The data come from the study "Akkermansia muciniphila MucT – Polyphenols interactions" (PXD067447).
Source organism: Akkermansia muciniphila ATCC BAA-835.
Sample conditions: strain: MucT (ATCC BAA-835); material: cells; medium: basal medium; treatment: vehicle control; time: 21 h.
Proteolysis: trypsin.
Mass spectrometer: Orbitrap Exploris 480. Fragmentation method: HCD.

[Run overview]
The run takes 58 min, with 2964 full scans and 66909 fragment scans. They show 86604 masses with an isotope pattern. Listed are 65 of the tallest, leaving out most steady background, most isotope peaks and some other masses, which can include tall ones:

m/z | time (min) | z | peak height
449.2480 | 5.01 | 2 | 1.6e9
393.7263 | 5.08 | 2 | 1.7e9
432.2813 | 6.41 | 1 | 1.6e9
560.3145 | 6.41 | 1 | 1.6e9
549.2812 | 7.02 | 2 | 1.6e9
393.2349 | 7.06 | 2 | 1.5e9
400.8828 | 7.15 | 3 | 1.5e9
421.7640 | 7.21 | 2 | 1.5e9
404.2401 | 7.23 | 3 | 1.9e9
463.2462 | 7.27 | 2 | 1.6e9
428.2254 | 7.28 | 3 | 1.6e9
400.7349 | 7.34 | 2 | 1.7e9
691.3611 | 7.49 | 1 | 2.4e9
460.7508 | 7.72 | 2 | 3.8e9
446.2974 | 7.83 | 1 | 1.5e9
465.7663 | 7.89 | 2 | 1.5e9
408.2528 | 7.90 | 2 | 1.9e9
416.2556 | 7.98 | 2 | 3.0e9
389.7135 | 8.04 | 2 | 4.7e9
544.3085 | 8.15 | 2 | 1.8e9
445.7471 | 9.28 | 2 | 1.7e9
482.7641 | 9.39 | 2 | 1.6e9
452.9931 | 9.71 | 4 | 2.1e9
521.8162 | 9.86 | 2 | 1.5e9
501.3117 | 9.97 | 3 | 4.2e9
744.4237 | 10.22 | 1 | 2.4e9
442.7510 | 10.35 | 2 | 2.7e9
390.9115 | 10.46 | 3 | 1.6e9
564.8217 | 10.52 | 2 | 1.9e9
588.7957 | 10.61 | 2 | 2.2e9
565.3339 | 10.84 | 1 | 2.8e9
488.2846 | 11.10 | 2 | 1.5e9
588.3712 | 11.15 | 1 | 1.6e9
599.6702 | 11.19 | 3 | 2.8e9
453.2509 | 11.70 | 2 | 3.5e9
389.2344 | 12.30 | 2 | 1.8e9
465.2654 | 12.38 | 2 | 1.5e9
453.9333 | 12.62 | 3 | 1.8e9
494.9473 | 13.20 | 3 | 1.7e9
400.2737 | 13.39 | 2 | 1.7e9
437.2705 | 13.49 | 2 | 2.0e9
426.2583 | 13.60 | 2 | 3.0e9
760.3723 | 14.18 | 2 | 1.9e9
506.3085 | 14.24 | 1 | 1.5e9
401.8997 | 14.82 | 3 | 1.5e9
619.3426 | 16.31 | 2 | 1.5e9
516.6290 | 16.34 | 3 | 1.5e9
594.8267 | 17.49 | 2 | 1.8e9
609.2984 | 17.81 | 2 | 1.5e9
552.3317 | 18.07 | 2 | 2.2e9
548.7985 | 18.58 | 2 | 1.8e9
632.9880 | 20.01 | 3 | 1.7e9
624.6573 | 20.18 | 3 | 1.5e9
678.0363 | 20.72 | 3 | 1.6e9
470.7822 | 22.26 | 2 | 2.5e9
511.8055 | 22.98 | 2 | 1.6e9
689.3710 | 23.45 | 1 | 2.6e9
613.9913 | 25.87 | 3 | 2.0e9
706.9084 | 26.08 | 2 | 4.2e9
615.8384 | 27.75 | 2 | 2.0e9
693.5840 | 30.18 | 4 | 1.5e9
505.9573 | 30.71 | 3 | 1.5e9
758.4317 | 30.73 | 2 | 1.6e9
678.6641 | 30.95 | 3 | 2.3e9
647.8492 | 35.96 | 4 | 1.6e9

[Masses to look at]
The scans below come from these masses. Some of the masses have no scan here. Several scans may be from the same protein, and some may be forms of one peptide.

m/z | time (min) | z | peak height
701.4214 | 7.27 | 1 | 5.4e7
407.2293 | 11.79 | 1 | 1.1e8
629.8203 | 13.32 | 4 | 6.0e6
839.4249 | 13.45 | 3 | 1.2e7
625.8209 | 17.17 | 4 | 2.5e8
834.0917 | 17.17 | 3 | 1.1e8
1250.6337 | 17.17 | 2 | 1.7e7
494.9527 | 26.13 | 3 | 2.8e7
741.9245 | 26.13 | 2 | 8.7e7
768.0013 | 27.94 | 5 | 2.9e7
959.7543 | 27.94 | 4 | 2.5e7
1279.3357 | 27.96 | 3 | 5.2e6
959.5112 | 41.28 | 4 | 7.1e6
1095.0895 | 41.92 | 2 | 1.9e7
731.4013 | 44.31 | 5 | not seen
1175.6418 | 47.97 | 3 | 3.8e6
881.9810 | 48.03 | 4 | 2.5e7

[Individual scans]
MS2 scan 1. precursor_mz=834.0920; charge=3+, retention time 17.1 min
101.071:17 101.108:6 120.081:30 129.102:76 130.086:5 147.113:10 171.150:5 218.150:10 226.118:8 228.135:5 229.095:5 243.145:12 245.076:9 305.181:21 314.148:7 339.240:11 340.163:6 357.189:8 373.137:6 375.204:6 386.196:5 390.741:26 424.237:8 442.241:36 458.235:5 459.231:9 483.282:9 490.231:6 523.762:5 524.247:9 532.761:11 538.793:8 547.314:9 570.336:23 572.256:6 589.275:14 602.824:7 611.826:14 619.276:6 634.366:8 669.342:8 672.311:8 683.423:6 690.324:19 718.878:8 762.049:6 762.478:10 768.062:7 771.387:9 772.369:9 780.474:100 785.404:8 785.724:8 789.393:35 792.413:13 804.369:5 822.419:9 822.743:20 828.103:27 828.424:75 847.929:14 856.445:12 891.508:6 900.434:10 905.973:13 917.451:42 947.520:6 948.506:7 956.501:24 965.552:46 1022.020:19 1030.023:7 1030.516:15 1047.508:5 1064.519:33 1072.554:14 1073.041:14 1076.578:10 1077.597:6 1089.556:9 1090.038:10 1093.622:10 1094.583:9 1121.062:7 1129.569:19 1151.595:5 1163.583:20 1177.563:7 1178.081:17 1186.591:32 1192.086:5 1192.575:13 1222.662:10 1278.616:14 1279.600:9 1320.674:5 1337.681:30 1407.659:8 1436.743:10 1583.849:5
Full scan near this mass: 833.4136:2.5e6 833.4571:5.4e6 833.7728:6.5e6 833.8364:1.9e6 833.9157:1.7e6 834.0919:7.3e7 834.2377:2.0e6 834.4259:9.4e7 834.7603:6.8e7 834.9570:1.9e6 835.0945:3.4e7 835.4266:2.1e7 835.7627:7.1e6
Potential peptides:
* KNNTMTVQFVDEQGQPIKHSAK	almost certain, 99%
Protein: Uncharacterized protein (Amuc_1569, B2ULK3)
Annotated peaks:
  101.071 immonium Q
  101.108 a1
  120.081 immonium F
  129.102 y1-18
  130.086 y1-17
  147.113 y1
  218.150 y2
  226.118 b2-17
  228.135 internal VQ
  229.095 internal NN
  243.145 b2
  245.076 internal DE
  305.181 y3
  314.148 internal QGQ
  339.240 internal PIK
  340.163 b3-17
  357.189 b3
  373.137 internal DEQ
  375.204 internal VQF
  386.196 b7-18^2
  390.741 y7^2
  424.237 y4-18
  442.241 y4
  458.235 b4
  459.231 b8^2
  483.282 y9^2
  490.231 internal QFVD
  523.762 b9-18^2
  524.247 b9-17^2
  532.761 b9^2
  538.793 y10-17^2
  547.314 y10^2
  570.336 y5
  572.256 b5-17
  589.275 b5
  602.824 y11-18^2
  611.826 y11^2
  634.366 internal PIKHSA
  669.342 y12^2
  672.311 b6-18
  683.423 y6
  690.324 b6
  718.878 y13^2
  771.387 b7-18
  772.369 b7-17
  780.474 y7
  789.393 b7
  792.413 y14^2
  828.103 precursor-18^3
  828.424 precursor-17^3
  847.929 y15-17^2
  856.445 y15^2
  891.508 y8-17
  900.434 b8-17
  905.973 y16^2
  917.451 b8
  956.501 y17^2
  965.552 y9
  1022.020 y18^2
  1030.023 b18^2
  1030.516 b18^2 M+1
  1047.508 b9-17
  1064.519 b9
  1072.554 y19^2
  1076.578 y10-17
  1089.556 b19-18^2
  1090.038 b19-17^2
  1093.622 y10
  1121.062 y20-17^2
  1129.569 y20^2
  1163.583 b10
  1177.563 b21^2
  1178.081 y21-17^2
  1186.591 y21^2
  1222.662 y11
  1278.616 b11
  1320.674 y12-17
  1337.681 y12
  1407.659 b12
  1436.743 y13

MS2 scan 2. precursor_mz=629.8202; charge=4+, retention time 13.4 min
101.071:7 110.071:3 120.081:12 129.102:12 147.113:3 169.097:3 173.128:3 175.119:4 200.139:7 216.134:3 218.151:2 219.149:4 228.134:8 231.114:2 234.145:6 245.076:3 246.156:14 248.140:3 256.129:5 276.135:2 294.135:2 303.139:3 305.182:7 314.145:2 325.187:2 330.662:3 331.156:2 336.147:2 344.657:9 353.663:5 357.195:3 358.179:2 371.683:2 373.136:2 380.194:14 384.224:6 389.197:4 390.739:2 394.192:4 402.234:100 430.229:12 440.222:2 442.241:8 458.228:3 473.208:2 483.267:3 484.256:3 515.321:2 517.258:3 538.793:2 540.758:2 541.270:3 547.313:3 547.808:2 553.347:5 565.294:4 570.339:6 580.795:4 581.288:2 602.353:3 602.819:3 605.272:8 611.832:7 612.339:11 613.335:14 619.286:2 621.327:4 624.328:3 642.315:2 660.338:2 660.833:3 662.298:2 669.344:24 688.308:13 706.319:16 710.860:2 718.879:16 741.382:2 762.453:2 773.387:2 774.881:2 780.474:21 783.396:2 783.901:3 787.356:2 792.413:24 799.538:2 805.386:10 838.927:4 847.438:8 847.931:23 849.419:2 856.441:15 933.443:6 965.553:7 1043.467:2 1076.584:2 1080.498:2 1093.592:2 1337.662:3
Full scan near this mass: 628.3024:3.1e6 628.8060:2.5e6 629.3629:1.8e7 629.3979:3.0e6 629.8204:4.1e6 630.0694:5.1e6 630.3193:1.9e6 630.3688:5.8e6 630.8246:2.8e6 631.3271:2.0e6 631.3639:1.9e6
Against scan 1, this peptide measures about 16.00 Da heavier. Shared peaks include scan 1's y7^2, y9, y10^2, y11^2, y12^2, y13^2, y14^2 and y15^2. Moved by the same mass, divided by the ion's charge: that scan's b5 to 605.272, b6 to 706.319, b7 to 805.386, b8 to 933.443, b9^2 to 540.758.
Potential peptides:
* KNNTM(ox)TVQFVDEQGQPIKHSAK	almost certain, 99%
Protein: Uncharacterized protein (Amuc_1569, B2ULK3)
Annotated peaks:
  101.071 immonium Q
  110.071 immonium H
  120.081 immonium F
  129.102 y1-18
  147.113 y1
  200.139 y2-18
  218.151 y2
  228.134 internal VQ
  245.076 internal DE
  248.140 internal QF-28
  276.135 internal QF
  294.135 b5-18^2
  303.139 b5^2
  305.182 y3
  314.145 internal QGQ
  344.657 b6-18^2
  353.663 b6^2
  373.136 internal DEQ
  390.739 y7^2
  394.192 b7-18^2
  440.222 b4-18
  442.241 y4
  538.793 y10-17^2
  540.758 b9^2
  541.270 b5-64
  547.313 y10^2
  570.339 y5
  581.288 b10-18^2
  602.819 y11-18^2
  605.272 b5
  611.832 y11^2
  612.339 y11^2 M+1
  642.315 b6-64
  660.338 y12-18^2
  660.833 y12-17^2
  669.344 y12^2
  688.308 b6-18
  706.319 b6
  718.879 y13^2
  780.474 y7
  783.901 y14-17^2
  792.413 y14^2
  805.386 b7
  847.438 y15-18^2
  847.931 y15-17^2
  856.441 y15^2
  933.443 b8
  965.553 y9
  1076.584 y10-17

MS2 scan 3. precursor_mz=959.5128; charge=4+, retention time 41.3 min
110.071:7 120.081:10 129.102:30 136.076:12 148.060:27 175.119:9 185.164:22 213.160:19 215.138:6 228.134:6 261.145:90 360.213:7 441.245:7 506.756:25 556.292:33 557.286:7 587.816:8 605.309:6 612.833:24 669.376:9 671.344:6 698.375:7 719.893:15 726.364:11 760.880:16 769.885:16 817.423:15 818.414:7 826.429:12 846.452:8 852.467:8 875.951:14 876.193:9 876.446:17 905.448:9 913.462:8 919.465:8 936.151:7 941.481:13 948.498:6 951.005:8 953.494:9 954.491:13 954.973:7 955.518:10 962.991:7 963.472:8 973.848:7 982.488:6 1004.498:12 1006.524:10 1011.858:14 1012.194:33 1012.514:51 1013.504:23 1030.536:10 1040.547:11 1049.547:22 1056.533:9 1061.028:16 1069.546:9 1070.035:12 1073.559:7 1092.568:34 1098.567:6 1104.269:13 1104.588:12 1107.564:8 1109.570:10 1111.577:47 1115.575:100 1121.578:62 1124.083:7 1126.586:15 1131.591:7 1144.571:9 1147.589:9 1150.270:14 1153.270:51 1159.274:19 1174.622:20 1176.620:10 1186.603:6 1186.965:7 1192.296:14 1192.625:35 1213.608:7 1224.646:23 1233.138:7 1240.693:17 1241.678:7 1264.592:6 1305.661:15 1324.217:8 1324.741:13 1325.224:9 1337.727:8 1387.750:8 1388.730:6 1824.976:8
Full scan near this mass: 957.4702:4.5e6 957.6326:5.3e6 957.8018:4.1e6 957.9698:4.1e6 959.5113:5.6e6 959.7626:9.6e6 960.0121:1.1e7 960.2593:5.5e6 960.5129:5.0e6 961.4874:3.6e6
Potential peptides:
* GVNGLKEQDAVIITGTIDPHSTPEHPVLNIESIVIE	almost certain, 99%
Protein: Uncharacterized protein (Amuc_1569, B2ULK3)
Annotated peaks:
  110.071 immonium H
  129.102 a2
  148.060 y1
  185.164 internal VI-28
  213.160 internal VI
  215.138 internal IT
  228.134 internal LN
  261.145 y2
  360.213 y3
  441.245 b5
  506.756 b10^2
  556.292 b11^2
  612.833 b12^2
  669.376 b13^2
  719.893 b14^2
  936.151 b27^3
  948.498 y17-18^2
  973.848 b28^3
  1011.858 b29^3
  1012.194 b29^3 M+1
  1012.514 b10
  1049.547 b30^3
  1073.559 b21^2
  1092.568 b31^3
  1111.577 b11
  1115.575 b22-17^2
  1121.578 b32^3
  1124.083 b22^2
  1159.274 b33^3
  1192.296 b34^3
  1192.625 b34^3 M+1
  1305.661 b25^2
  1824.976 b18

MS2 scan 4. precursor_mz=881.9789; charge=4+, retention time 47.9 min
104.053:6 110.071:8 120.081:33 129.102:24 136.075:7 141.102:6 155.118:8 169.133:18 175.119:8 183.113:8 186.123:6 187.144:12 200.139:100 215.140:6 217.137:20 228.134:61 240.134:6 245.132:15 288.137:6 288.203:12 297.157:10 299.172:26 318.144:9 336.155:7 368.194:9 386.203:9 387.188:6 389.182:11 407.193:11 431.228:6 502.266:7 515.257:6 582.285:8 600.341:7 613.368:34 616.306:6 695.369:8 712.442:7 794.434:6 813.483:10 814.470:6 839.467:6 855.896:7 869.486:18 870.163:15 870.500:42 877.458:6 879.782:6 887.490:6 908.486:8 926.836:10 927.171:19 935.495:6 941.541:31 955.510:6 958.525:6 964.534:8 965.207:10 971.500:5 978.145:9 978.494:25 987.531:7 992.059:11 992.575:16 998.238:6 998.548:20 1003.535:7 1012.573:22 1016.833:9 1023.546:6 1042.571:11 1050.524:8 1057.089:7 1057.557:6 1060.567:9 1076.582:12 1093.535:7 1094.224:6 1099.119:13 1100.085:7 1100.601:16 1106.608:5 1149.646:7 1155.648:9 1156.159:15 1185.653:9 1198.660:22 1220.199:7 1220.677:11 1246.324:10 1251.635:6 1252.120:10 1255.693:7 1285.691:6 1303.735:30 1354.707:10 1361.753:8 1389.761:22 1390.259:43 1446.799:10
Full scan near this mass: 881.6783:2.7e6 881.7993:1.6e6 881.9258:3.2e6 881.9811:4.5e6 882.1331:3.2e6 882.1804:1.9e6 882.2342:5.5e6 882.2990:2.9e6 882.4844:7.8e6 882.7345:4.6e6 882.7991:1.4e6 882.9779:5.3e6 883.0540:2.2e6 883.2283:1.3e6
Potential peptides:
* NIASFTIGDPAQLLVNMKEKGVWAAGTVPVEIR	almost certain, 99%
Protein: Uncharacterized protein (Amuc_1569, B2ULK3)
Annotated peaks:
  104.053 immonium M
  120.081 immonium F
  175.119 y1
  186.123 internal KG
  187.144 internal TI-28
  200.139 a2
  215.140 internal TI
  228.134 b2
  288.203 y2
  297.157 internal PAQ
  299.172 b3
  318.144 internal SFT-18
  336.155 internal SFT
  368.194 b4-18
  386.203 b4
  387.188 internal TIGD
  389.182 internal MKE
  407.193 internal ASFT
  515.257 b5-18
  613.368 y5
  616.306 b6-18
  712.442 y6
  813.483 y7
  869.486 y24^3
  870.500 y8
  926.836 y26^3
  927.171 y26^3 M+1
  941.541 y9
  964.534 y27^3
  1012.573 y10
  1042.571 y19^2
  1099.119 y20^2
  1155.648 y21^2
  1156.159 y21^2 M+1
  1198.660 y11
  1303.735 y24^2
  1389.761 y26^2
  1390.259 y26^2 M+1

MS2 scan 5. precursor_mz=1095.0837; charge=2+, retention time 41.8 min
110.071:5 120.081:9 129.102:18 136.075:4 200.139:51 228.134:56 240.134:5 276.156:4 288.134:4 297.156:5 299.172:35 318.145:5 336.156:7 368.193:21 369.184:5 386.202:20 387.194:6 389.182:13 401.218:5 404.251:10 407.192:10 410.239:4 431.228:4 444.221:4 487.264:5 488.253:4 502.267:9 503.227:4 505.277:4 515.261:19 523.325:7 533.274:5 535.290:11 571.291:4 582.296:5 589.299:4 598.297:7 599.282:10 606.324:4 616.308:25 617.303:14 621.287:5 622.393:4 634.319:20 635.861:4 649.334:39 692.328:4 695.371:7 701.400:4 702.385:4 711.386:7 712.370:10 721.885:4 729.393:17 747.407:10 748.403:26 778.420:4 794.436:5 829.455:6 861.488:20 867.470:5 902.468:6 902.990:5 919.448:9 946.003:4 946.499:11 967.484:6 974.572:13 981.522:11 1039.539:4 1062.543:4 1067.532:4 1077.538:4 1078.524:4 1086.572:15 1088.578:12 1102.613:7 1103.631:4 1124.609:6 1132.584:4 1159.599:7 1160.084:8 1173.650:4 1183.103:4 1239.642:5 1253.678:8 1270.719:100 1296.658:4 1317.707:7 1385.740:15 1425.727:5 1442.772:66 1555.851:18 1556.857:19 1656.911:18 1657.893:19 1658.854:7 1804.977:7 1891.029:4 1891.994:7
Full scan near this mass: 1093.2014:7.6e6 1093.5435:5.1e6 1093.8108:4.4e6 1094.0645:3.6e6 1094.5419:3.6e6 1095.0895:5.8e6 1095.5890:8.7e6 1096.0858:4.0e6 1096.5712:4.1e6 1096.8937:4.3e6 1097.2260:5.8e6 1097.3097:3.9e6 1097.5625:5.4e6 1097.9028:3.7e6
Relative to scan 4, this peptide measures about 1335.73 Da lighter. The peaks in common include scan 4's b2, b3 and b4. Shifted by that mass, divided by the ion's charge: that scan's y24^2 to 635.861 (y11^2 here), y26^2 to 721.885 (y13^2 here).
Potential peptides:
* NIASFTIGDPAQLLVNMKEK	almost certain, 99%
Protein: Uncharacterized protein (Amuc_1569, B2ULK3)
Annotated peaks:
  120.081 immonium F
  129.102 y1-18
  200.139 a2
  228.134 b2
  276.156 y2
  297.156 internal PAQ
  299.172 b3
  318.145 internal SFT-18
  336.156 internal SFT
  368.193 b4-18
  386.202 b4
  404.251 y3
  407.192 internal ASFT
  410.239 internal PAQL
  503.227 internal NMKE
  505.277 a5
  515.261 b5-18
  523.325 internal PAQLL
  533.274 b5
  535.290 y4
  606.324 a6
  616.308 b6-18
  617.303 b6-17
  622.393 internal PAQLLV
  634.319 b6
  635.861 y11^2
  649.334 y5
  721.885 y13^2
  729.393 b7-18
  747.407 b7
  748.403 y6
  778.420 y14^2
  861.488 y7
  919.448 b9
  946.003 y17^2
  974.572 y8
  981.522 y18^2
  1086.572 precursor-17^2
  1102.613 y9
  1173.650 y10
  1253.678 y11-17
  1270.719 y11
  1385.740 y12
  1425.727 y13-17
  1442.772 y13
  1555.851 y14
  1556.857 y14 M+1
  1656.911 y15
  1891.029 y17

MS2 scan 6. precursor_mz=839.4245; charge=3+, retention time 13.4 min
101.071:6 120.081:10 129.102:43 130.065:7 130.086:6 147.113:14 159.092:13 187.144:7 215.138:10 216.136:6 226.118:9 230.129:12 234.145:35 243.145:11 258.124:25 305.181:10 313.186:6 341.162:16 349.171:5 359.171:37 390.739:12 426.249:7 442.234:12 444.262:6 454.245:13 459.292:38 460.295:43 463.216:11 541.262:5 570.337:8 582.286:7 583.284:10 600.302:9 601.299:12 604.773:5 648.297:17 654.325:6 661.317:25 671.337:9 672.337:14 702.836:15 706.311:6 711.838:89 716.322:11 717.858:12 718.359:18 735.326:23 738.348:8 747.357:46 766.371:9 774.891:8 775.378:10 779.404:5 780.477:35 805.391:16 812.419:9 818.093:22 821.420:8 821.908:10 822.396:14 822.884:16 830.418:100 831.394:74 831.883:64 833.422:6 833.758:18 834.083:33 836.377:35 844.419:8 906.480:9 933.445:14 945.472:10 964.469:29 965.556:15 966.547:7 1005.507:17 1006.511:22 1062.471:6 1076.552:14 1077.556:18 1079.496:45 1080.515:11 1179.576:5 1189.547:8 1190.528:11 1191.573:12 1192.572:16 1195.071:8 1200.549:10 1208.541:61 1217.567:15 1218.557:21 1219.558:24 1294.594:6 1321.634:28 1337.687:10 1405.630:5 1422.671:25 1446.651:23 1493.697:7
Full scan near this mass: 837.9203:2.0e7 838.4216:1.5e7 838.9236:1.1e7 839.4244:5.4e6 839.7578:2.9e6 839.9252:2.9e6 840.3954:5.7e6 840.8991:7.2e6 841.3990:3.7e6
The same neutral mass as scan 2, in a different charge state and at about the same time. Recurring here: that scan's b8, y1, y3, y4, y5, y7, y7^2 and y9.
Potential peptides:
* KNNTM(ox)TVQFVDEQGQPIKHSAK	highly likely, 90%
Protein: Uncharacterized protein (Amuc_1569, B2ULK3)
Annotated peaks:
  101.071 immonium Q
  120.081 immonium F
  129.102 y1-18
  130.086 y1-17
  147.113 y1
  226.118 b2-17
  243.145 b2
  305.181 y3
  390.739 y7^2
  442.234 y4
  570.337 y5
  706.311 b6
  780.477 y7
  805.391 b7
  818.093 precursor-64^3
  833.422 precursor-18^3
  833.758 precursor-17^3
  933.445 b8
  965.556 y9
  1080.515 b9
  1179.576 b10
  1294.594 b11
  1337.687 y12
  1405.630 b12-18
Probable second peptide in the scan: WATIEDKTSGQNDSK/2 at m/z 840.40, with y2 234.145, b2 258.124, y3 349.171, b3 359.171, y4 463.216, b5 601.299, y6 648.297, b6 716.322, y7 735.326, y8 836.377, b7 844.419, b8 945.472, y9 964.469, y10 1079.496, y11 1208.541, y13 1422.671, b13 1446.651, y14 1493.697

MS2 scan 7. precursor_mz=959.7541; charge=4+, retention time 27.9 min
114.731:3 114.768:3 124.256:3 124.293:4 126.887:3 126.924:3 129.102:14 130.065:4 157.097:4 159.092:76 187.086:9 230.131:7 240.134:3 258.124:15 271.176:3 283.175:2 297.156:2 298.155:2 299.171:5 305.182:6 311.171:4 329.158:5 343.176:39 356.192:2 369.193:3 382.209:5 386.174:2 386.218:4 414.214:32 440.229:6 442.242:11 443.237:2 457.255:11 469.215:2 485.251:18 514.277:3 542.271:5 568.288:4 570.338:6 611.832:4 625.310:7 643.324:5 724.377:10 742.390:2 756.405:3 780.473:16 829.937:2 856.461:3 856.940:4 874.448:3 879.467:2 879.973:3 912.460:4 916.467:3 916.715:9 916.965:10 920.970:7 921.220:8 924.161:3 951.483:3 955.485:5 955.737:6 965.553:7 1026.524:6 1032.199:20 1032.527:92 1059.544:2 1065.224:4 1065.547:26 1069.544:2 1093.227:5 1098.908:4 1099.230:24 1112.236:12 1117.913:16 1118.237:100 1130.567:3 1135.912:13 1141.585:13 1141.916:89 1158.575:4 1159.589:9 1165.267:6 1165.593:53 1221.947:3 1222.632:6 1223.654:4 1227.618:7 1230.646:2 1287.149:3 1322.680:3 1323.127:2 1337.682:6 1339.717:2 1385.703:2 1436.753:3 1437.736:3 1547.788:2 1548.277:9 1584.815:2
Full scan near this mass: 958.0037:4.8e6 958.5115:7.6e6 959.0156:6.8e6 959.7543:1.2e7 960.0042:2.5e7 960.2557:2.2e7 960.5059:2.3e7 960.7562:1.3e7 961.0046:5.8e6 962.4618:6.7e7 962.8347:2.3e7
Against scan 1, the neutral mass is about 1335.73 Da heavier. Shared peaks include scan 1's y3, y4, y5, y7, y9, y11^2, y12 and y13.
Potential peptides:
* GVWAAGTVPVEIRKNNTMTVQFVDEQGQPIKHSAK	highly likely, 90%
Protein: Uncharacterized protein (Amuc_1569, B2ULK3)
Annotated peaks:
  129.102 a2
  157.097 b2
  159.092 immonium W
  305.182 y3
  343.176 b3
  386.218 a4
  414.214 b4
  442.242 y4
  457.255 a5
  485.251 b5
  514.277 a6
  542.271 b6
  570.338 y5
  611.832 y11^2
  625.310 b7-18
  643.324 b7
  724.377 b8-18
  742.390 b8
  780.473 y7
  955.485 precursor-17^4
  955.737 precursor-17^4 M+1
  965.553 y9
  1032.199 y27^3
  1065.224 y28^3
  1098.908 y29^3
  1117.913 y30^3
  1141.585 y31^3
  1165.267 y32^3
  1230.646 b34^3
  1337.682 y12
  1436.753 y13
  1547.788 y27^2

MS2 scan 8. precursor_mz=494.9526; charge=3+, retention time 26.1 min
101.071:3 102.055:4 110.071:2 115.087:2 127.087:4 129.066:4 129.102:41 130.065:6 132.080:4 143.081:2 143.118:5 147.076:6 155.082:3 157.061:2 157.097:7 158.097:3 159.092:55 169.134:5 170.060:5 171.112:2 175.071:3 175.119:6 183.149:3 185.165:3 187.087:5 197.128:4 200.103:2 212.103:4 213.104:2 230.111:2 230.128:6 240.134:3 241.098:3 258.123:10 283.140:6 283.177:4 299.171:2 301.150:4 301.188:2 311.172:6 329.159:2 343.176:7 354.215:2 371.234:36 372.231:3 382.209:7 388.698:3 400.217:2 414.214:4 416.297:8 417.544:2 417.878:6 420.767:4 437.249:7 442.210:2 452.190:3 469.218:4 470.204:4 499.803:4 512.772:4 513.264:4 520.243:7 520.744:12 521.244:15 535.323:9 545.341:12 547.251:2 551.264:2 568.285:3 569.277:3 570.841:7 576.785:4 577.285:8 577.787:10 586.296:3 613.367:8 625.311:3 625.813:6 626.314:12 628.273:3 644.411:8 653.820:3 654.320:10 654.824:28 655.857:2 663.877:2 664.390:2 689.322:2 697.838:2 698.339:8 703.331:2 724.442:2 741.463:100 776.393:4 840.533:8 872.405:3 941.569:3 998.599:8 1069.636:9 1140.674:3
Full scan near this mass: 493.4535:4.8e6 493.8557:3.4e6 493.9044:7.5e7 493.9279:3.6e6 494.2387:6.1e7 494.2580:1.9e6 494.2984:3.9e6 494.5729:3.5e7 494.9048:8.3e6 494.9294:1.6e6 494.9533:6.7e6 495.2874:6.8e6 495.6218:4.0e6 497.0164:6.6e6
Against scan 7, the neutral mass is about 2353.15 Da lighter. The peaks in common include that scan's b2, b3 and b4.
Potential peptides:
* GVWAAGTVPVEIRK	almost certain, 99%
Protein: Uncharacterized protein (Amuc_1569, B2ULK3)
Annotated peaks:
  101.071 internal AG-28
  102.055 immonium E
  115.087 internal AA-28
  129.066 internal AG
  129.102 a2
  143.081 internal AA
  157.097 b2
  159.092 immonium W
  169.134 internal VP-28
  197.128 internal VP
  200.103 internal AAG
  230.128 internal WA-28
  258.123 internal WA
  301.150 internal AAGT
  329.159 internal WAA
  343.176 b3
  371.234 y6^2
  414.214 b4
  416.297 y3
  420.767 y7^2
  499.803 y9^2
  535.323 y10^2
  545.341 y4
  570.841 y11^2
  625.311 b7-18
  644.411 y5
  663.877 y12^2
  724.442 y6-17
  741.463 y6
  840.533 y7
  998.599 y9
  1069.636 y10
  1140.674 y11

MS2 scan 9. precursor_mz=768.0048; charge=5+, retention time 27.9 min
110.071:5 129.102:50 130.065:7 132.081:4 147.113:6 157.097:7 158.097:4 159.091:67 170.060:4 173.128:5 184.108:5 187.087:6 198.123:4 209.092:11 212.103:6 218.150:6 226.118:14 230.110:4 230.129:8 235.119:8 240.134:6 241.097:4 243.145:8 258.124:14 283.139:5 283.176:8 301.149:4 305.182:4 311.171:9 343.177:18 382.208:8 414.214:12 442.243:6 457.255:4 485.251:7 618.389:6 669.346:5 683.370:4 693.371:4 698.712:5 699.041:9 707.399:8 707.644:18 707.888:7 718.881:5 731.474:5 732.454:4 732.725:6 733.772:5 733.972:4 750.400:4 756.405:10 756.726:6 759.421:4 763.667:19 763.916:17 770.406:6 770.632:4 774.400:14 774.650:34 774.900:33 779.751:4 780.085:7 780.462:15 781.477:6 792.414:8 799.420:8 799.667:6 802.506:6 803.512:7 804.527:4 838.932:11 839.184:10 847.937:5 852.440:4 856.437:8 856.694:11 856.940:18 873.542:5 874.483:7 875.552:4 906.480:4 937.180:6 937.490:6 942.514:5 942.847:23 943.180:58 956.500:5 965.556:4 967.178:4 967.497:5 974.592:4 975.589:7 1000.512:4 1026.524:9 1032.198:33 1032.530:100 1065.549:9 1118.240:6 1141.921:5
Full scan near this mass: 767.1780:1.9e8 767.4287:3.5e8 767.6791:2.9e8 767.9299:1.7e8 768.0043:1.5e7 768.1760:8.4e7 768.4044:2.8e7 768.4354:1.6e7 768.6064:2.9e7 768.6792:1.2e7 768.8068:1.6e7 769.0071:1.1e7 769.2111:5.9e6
Same neutral mass as scan 7, at another charge and at about the same time. Recurring here: that scan's b2, b3, b4, b5, y3, y4, y9 and y27^3.
Potential peptides:
* GVWAAGTVPVEIRKNNTMTVQFVDEQGQPIKHSAK	highly likely, 90%
Protein: Uncharacterized protein (Amuc_1569, B2ULK3)
Annotated peaks:
  110.071 immonium H
  129.102 a2
  147.113 y1
  157.097 b2
  159.091 immonium W
  218.150 y2
  283.139 internal GQP
  301.149 internal AAGT
  305.182 y3
  343.177 b3
  414.214 b4
  442.243 y4
  457.255 a5
  485.251 b5
  669.346 y12^2
  718.881 y13^2
  792.414 y14^2
  847.937 y15-17^2
  856.437 y15^2
  956.500 y17^2
  965.556 y9
  1032.198 y27^3
  1032.530 y27^3 M+1

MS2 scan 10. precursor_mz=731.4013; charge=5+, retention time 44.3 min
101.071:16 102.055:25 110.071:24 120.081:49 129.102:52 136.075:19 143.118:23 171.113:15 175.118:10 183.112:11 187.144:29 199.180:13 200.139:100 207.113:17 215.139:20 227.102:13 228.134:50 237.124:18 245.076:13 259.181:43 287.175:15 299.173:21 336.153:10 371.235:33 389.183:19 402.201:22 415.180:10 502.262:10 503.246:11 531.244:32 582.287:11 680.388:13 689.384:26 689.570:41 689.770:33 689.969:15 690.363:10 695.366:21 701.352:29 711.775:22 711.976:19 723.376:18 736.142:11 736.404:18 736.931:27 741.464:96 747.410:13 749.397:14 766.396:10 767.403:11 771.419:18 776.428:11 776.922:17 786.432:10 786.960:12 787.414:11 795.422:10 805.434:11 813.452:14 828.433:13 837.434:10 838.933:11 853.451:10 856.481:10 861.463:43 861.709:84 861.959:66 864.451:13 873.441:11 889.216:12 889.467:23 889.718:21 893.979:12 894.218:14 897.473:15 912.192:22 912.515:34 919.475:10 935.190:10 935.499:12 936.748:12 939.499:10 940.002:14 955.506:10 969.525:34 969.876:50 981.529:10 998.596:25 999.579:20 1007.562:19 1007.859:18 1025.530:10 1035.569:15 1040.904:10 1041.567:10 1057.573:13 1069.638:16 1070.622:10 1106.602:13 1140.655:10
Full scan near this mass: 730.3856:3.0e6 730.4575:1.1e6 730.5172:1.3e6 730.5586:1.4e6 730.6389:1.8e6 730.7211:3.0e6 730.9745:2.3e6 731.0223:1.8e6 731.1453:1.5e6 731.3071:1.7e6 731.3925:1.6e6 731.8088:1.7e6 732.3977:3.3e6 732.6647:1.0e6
Compared with scan 4, the neutral mass is about 128.08 Da heavier. Recurring here: scan 4's b2 and b3. Shifted by that mass, divided by the ion's charge: scan 4's y5 to 741.464 (y6 here), y8 to 998.596 (y9 here), y9 to 1069.638 (y10 here), y10 to 1140.655 (y11 here), y19^2 to 1106.602 (y20^2 here).
Potential peptides:
* NIASFTIGDPAQLLVNMKEKGVWAAGTVPVEIRK	highly likely, 90%
Protein: Uncharacterized protein (Amuc_1569, B2ULK3)
Annotated peaks:
  101.071 immonium Q
  102.055 immonium E
  120.081 immonium F
  129.102 y1-18
  200.139 a2
  228.134 b2
  299.173 b3
  336.153 internal SFT
  371.235 y6^2
  389.183 internal MKE
  741.464 y6
  747.410 b7
  776.428 b22^3
  787.414 b8-17
  912.192 y25^3
  969.525 y27^3
  998.596 y9
  1040.904 y29^3
  1069.638 y10
  1106.602 y20^2
  1140.655 y11

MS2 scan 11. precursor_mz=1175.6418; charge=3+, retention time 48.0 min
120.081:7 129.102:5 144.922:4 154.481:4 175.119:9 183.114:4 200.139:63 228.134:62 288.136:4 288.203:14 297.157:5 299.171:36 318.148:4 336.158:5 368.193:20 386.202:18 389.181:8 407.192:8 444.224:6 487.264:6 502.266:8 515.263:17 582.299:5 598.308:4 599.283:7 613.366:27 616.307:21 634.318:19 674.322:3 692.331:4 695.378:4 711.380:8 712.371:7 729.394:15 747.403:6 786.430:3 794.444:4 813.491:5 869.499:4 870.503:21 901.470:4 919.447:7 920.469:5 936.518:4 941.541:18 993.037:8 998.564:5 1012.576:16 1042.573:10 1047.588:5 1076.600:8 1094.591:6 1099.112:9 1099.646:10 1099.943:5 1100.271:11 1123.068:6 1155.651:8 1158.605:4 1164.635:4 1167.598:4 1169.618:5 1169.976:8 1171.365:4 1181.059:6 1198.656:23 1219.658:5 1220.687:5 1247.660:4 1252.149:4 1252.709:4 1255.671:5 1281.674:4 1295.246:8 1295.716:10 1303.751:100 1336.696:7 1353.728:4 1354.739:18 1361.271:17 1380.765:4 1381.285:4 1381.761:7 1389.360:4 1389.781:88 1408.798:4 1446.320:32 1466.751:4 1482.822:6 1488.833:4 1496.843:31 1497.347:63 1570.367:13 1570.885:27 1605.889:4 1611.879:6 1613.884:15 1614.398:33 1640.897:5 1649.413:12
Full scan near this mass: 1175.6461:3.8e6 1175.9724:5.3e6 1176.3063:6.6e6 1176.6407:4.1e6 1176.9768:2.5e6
Same neutral mass as scan 4, at another charge and at about the same time. Shared peaks include scan 4's y7, y8, y9, y10, y11, y19^2, y20^2 and y21^2.
Potential peptides:
* NIASFTIGDPAQLLVNMKEKGVWAAGTVPVEIR	almost certain, 99%
Protein: Uncharacterized protein (Amuc_1569, B2ULK3)
Annotated peaks:
  120.081 immonium F
  175.119 y1
  200.139 a2
  228.134 b2
  288.203 y2
  297.157 internal PAQ
  299.171 b3
  368.193 b4-18
  386.202 b4
  407.192 internal ASFT
  515.263 b5-18
  613.366 y5
  616.307 b6-18
  634.318 b6
  729.394 b7-18
  747.403 b7
  813.491 y7
  870.503 y8
  919.447 b9
  941.541 y9
  993.037 y18^2
  1012.576 y10
  1042.573 y19^2
  1099.112 y20^2
  1155.651 y21^2
  1169.618 precursor-18^3
  1169.976 precursor-17^3
  1198.656 y11
  1354.739 y13
  1380.765 y26-18^2
  1482.822 y14
  1570.367 y29^2
  1611.879 y15
  1613.884 y30^2
  1614.398 y30^2 M+1
  1640.897 y31-17^2
  1649.413 y31^2

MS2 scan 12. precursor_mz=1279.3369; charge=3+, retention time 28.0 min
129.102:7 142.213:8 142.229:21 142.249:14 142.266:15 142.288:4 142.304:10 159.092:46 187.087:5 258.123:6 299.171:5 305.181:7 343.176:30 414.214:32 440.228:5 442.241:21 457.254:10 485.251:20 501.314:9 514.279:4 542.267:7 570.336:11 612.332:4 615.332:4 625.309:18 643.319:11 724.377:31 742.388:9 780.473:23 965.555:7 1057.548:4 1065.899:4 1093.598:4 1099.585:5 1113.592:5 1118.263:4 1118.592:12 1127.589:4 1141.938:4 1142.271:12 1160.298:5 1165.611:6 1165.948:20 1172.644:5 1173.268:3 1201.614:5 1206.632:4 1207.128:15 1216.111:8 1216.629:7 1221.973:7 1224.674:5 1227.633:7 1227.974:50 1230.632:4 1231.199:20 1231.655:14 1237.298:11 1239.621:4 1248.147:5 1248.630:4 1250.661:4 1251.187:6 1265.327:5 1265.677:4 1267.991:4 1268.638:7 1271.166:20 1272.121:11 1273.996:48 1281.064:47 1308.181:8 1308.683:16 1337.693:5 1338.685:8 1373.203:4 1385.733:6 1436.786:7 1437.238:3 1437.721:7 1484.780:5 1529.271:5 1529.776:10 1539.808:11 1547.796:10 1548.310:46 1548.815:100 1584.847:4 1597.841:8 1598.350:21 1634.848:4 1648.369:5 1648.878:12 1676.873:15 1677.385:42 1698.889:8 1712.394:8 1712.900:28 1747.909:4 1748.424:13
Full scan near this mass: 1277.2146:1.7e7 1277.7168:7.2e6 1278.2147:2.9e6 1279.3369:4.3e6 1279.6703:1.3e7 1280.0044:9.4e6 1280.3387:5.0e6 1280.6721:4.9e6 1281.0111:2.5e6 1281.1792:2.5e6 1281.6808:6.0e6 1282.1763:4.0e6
The same neutral mass as scan 9, at another charge and at about the same time. The peaks in common include that scan's b3, b4, b5, y3, y4 and y9.
Potential peptides:
* GVWAAGTVPVEIRKNNTMTVQFVDEQGQPIKHSAK	highly likely, 90%
Protein: Uncharacterized protein (Amuc_1569, B2ULK3)
Annotated peaks:
  129.102 a2
  159.092 immonium W
  305.181 y3
  343.176 b3
  414.214 b4
  442.241 y4
  457.254 a5
  485.251 b5
  514.279 a6
  542.267 b6
  570.336 y5
  625.309 b7-18
  643.319 b7
  724.377 b8-18
  742.388 b8
  780.473 y7
  965.555 y9
  1547.796 y27^2

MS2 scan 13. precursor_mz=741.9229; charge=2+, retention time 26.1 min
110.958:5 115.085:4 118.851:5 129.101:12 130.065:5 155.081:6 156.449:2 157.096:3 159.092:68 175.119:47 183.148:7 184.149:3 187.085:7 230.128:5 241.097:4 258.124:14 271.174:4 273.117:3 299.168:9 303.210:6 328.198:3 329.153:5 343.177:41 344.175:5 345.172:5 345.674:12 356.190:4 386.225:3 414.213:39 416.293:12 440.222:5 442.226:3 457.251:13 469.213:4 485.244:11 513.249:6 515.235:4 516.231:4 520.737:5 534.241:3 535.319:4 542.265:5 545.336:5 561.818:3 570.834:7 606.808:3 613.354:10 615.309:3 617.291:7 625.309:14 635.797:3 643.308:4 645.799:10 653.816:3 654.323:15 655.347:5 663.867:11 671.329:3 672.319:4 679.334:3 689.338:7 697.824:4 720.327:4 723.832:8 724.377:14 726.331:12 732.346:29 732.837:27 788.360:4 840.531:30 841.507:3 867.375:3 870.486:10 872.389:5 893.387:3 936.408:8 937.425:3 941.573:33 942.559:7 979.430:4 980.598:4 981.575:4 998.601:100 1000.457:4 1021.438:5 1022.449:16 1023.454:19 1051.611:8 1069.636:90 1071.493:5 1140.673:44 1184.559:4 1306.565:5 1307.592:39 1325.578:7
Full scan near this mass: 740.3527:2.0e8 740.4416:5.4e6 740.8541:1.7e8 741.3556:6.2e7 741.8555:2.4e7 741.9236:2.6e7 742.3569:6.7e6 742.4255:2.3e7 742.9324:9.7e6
Same neutral mass as scan 8, in a different charge state and at about the same time. Recurring here: that scan's y4, y7, y9, y10, y10^2, y11, y11^2 and y12^2.
Potential peptides:
* GVWAAGTVPVEIRK	almost certain, 99%
Protein: Uncharacterized protein (Amuc_1569, B2ULK3)
Annotated peaks:
  129.101 a2
  157.096 b2
  159.092 immonium W
  230.128 internal WA-28
  258.124 internal WA
  303.210 y2
  343.177 b3
  414.213 b4
  416.293 y3
  457.251 a5
  485.244 b5
  535.319 y10^2
  542.265 b6
  545.336 y4
  570.834 y11^2
  625.309 b7-18
  643.308 b7
  663.867 y12^2
  724.377 b8-18
  840.531 y7
  941.573 y8
  980.598 y9-18
  981.575 y9-17
  998.601 y9
  1051.611 y10-18
  1069.636 y10
  1140.673 y11

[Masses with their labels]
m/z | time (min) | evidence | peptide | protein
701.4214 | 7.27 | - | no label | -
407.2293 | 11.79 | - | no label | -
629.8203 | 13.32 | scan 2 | KNNTM(ox)TVQFVDEQGQPIKHSAK | Uncharacterized protein (B2ULK3)
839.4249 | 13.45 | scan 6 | KNNTM(ox)TVQFVDEQGQPIKHSAK | Uncharacterized protein (B2ULK3)
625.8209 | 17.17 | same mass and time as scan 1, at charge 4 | KNNTMTVQFVDEQGQPIKHSAK | Uncharacterized protein (B2ULK3)
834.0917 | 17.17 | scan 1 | KNNTMTVQFVDEQGQPIKHSAK | Uncharacterized protein (B2ULK3)
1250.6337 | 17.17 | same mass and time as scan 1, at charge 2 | KNNTMTVQFVDEQGQPIKHSAK | Uncharacterized protein (B2ULK3)
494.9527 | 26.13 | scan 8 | GVWAAGTVPVEIRK | Uncharacterized protein (B2ULK3)
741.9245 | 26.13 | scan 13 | GVWAAGTVPVEIRK | Uncharacterized protein (B2ULK3)
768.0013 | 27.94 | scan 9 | GVWAAGTVPVEIRKNNTMTVQFVDEQGQPIKHSAK | Uncharacterized protein (B2ULK3)
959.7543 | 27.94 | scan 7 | GVWAAGTVPVEIRKNNTMTVQFVDEQGQPIKHSAK | Uncharacterized protein (B2ULK3)
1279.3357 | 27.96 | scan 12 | GVWAAGTVPVEIRKNNTMTVQFVDEQGQPIKHSAK | Uncharacterized protein (B2ULK3)
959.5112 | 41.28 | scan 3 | GVNGLKEQDAVIITGTIDPHSTPEHPVLNIESIVIE | Uncharacterized protein (B2ULK3)
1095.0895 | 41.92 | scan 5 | NIASFTIGDPAQLLVNMKEK | Uncharacterized protein (B2ULK3)
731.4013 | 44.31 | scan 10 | NIASFTIGDPAQLLVNMKEKGVWAAGTVPVEIRK | Uncharacterized protein (B2ULK3)
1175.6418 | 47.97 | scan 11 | NIASFTIGDPAQLLVNMKEKGVWAAGTVPVEIR | Uncharacterized protein (B2ULK3)
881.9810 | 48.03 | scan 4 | NIASFTIGDPAQLLVNMKEKGVWAAGTVPVEIR | Uncharacterized protein (B2ULK3)

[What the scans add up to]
- Scans 1, 2, 3, 4, 5, 6, 7, 8, 9, 10, 11, 12 and 13: 7 peptides of Uncharacterized protein (Amuc_1569, B2ULK3). These scans cover residues 83-173 of its 173 residues.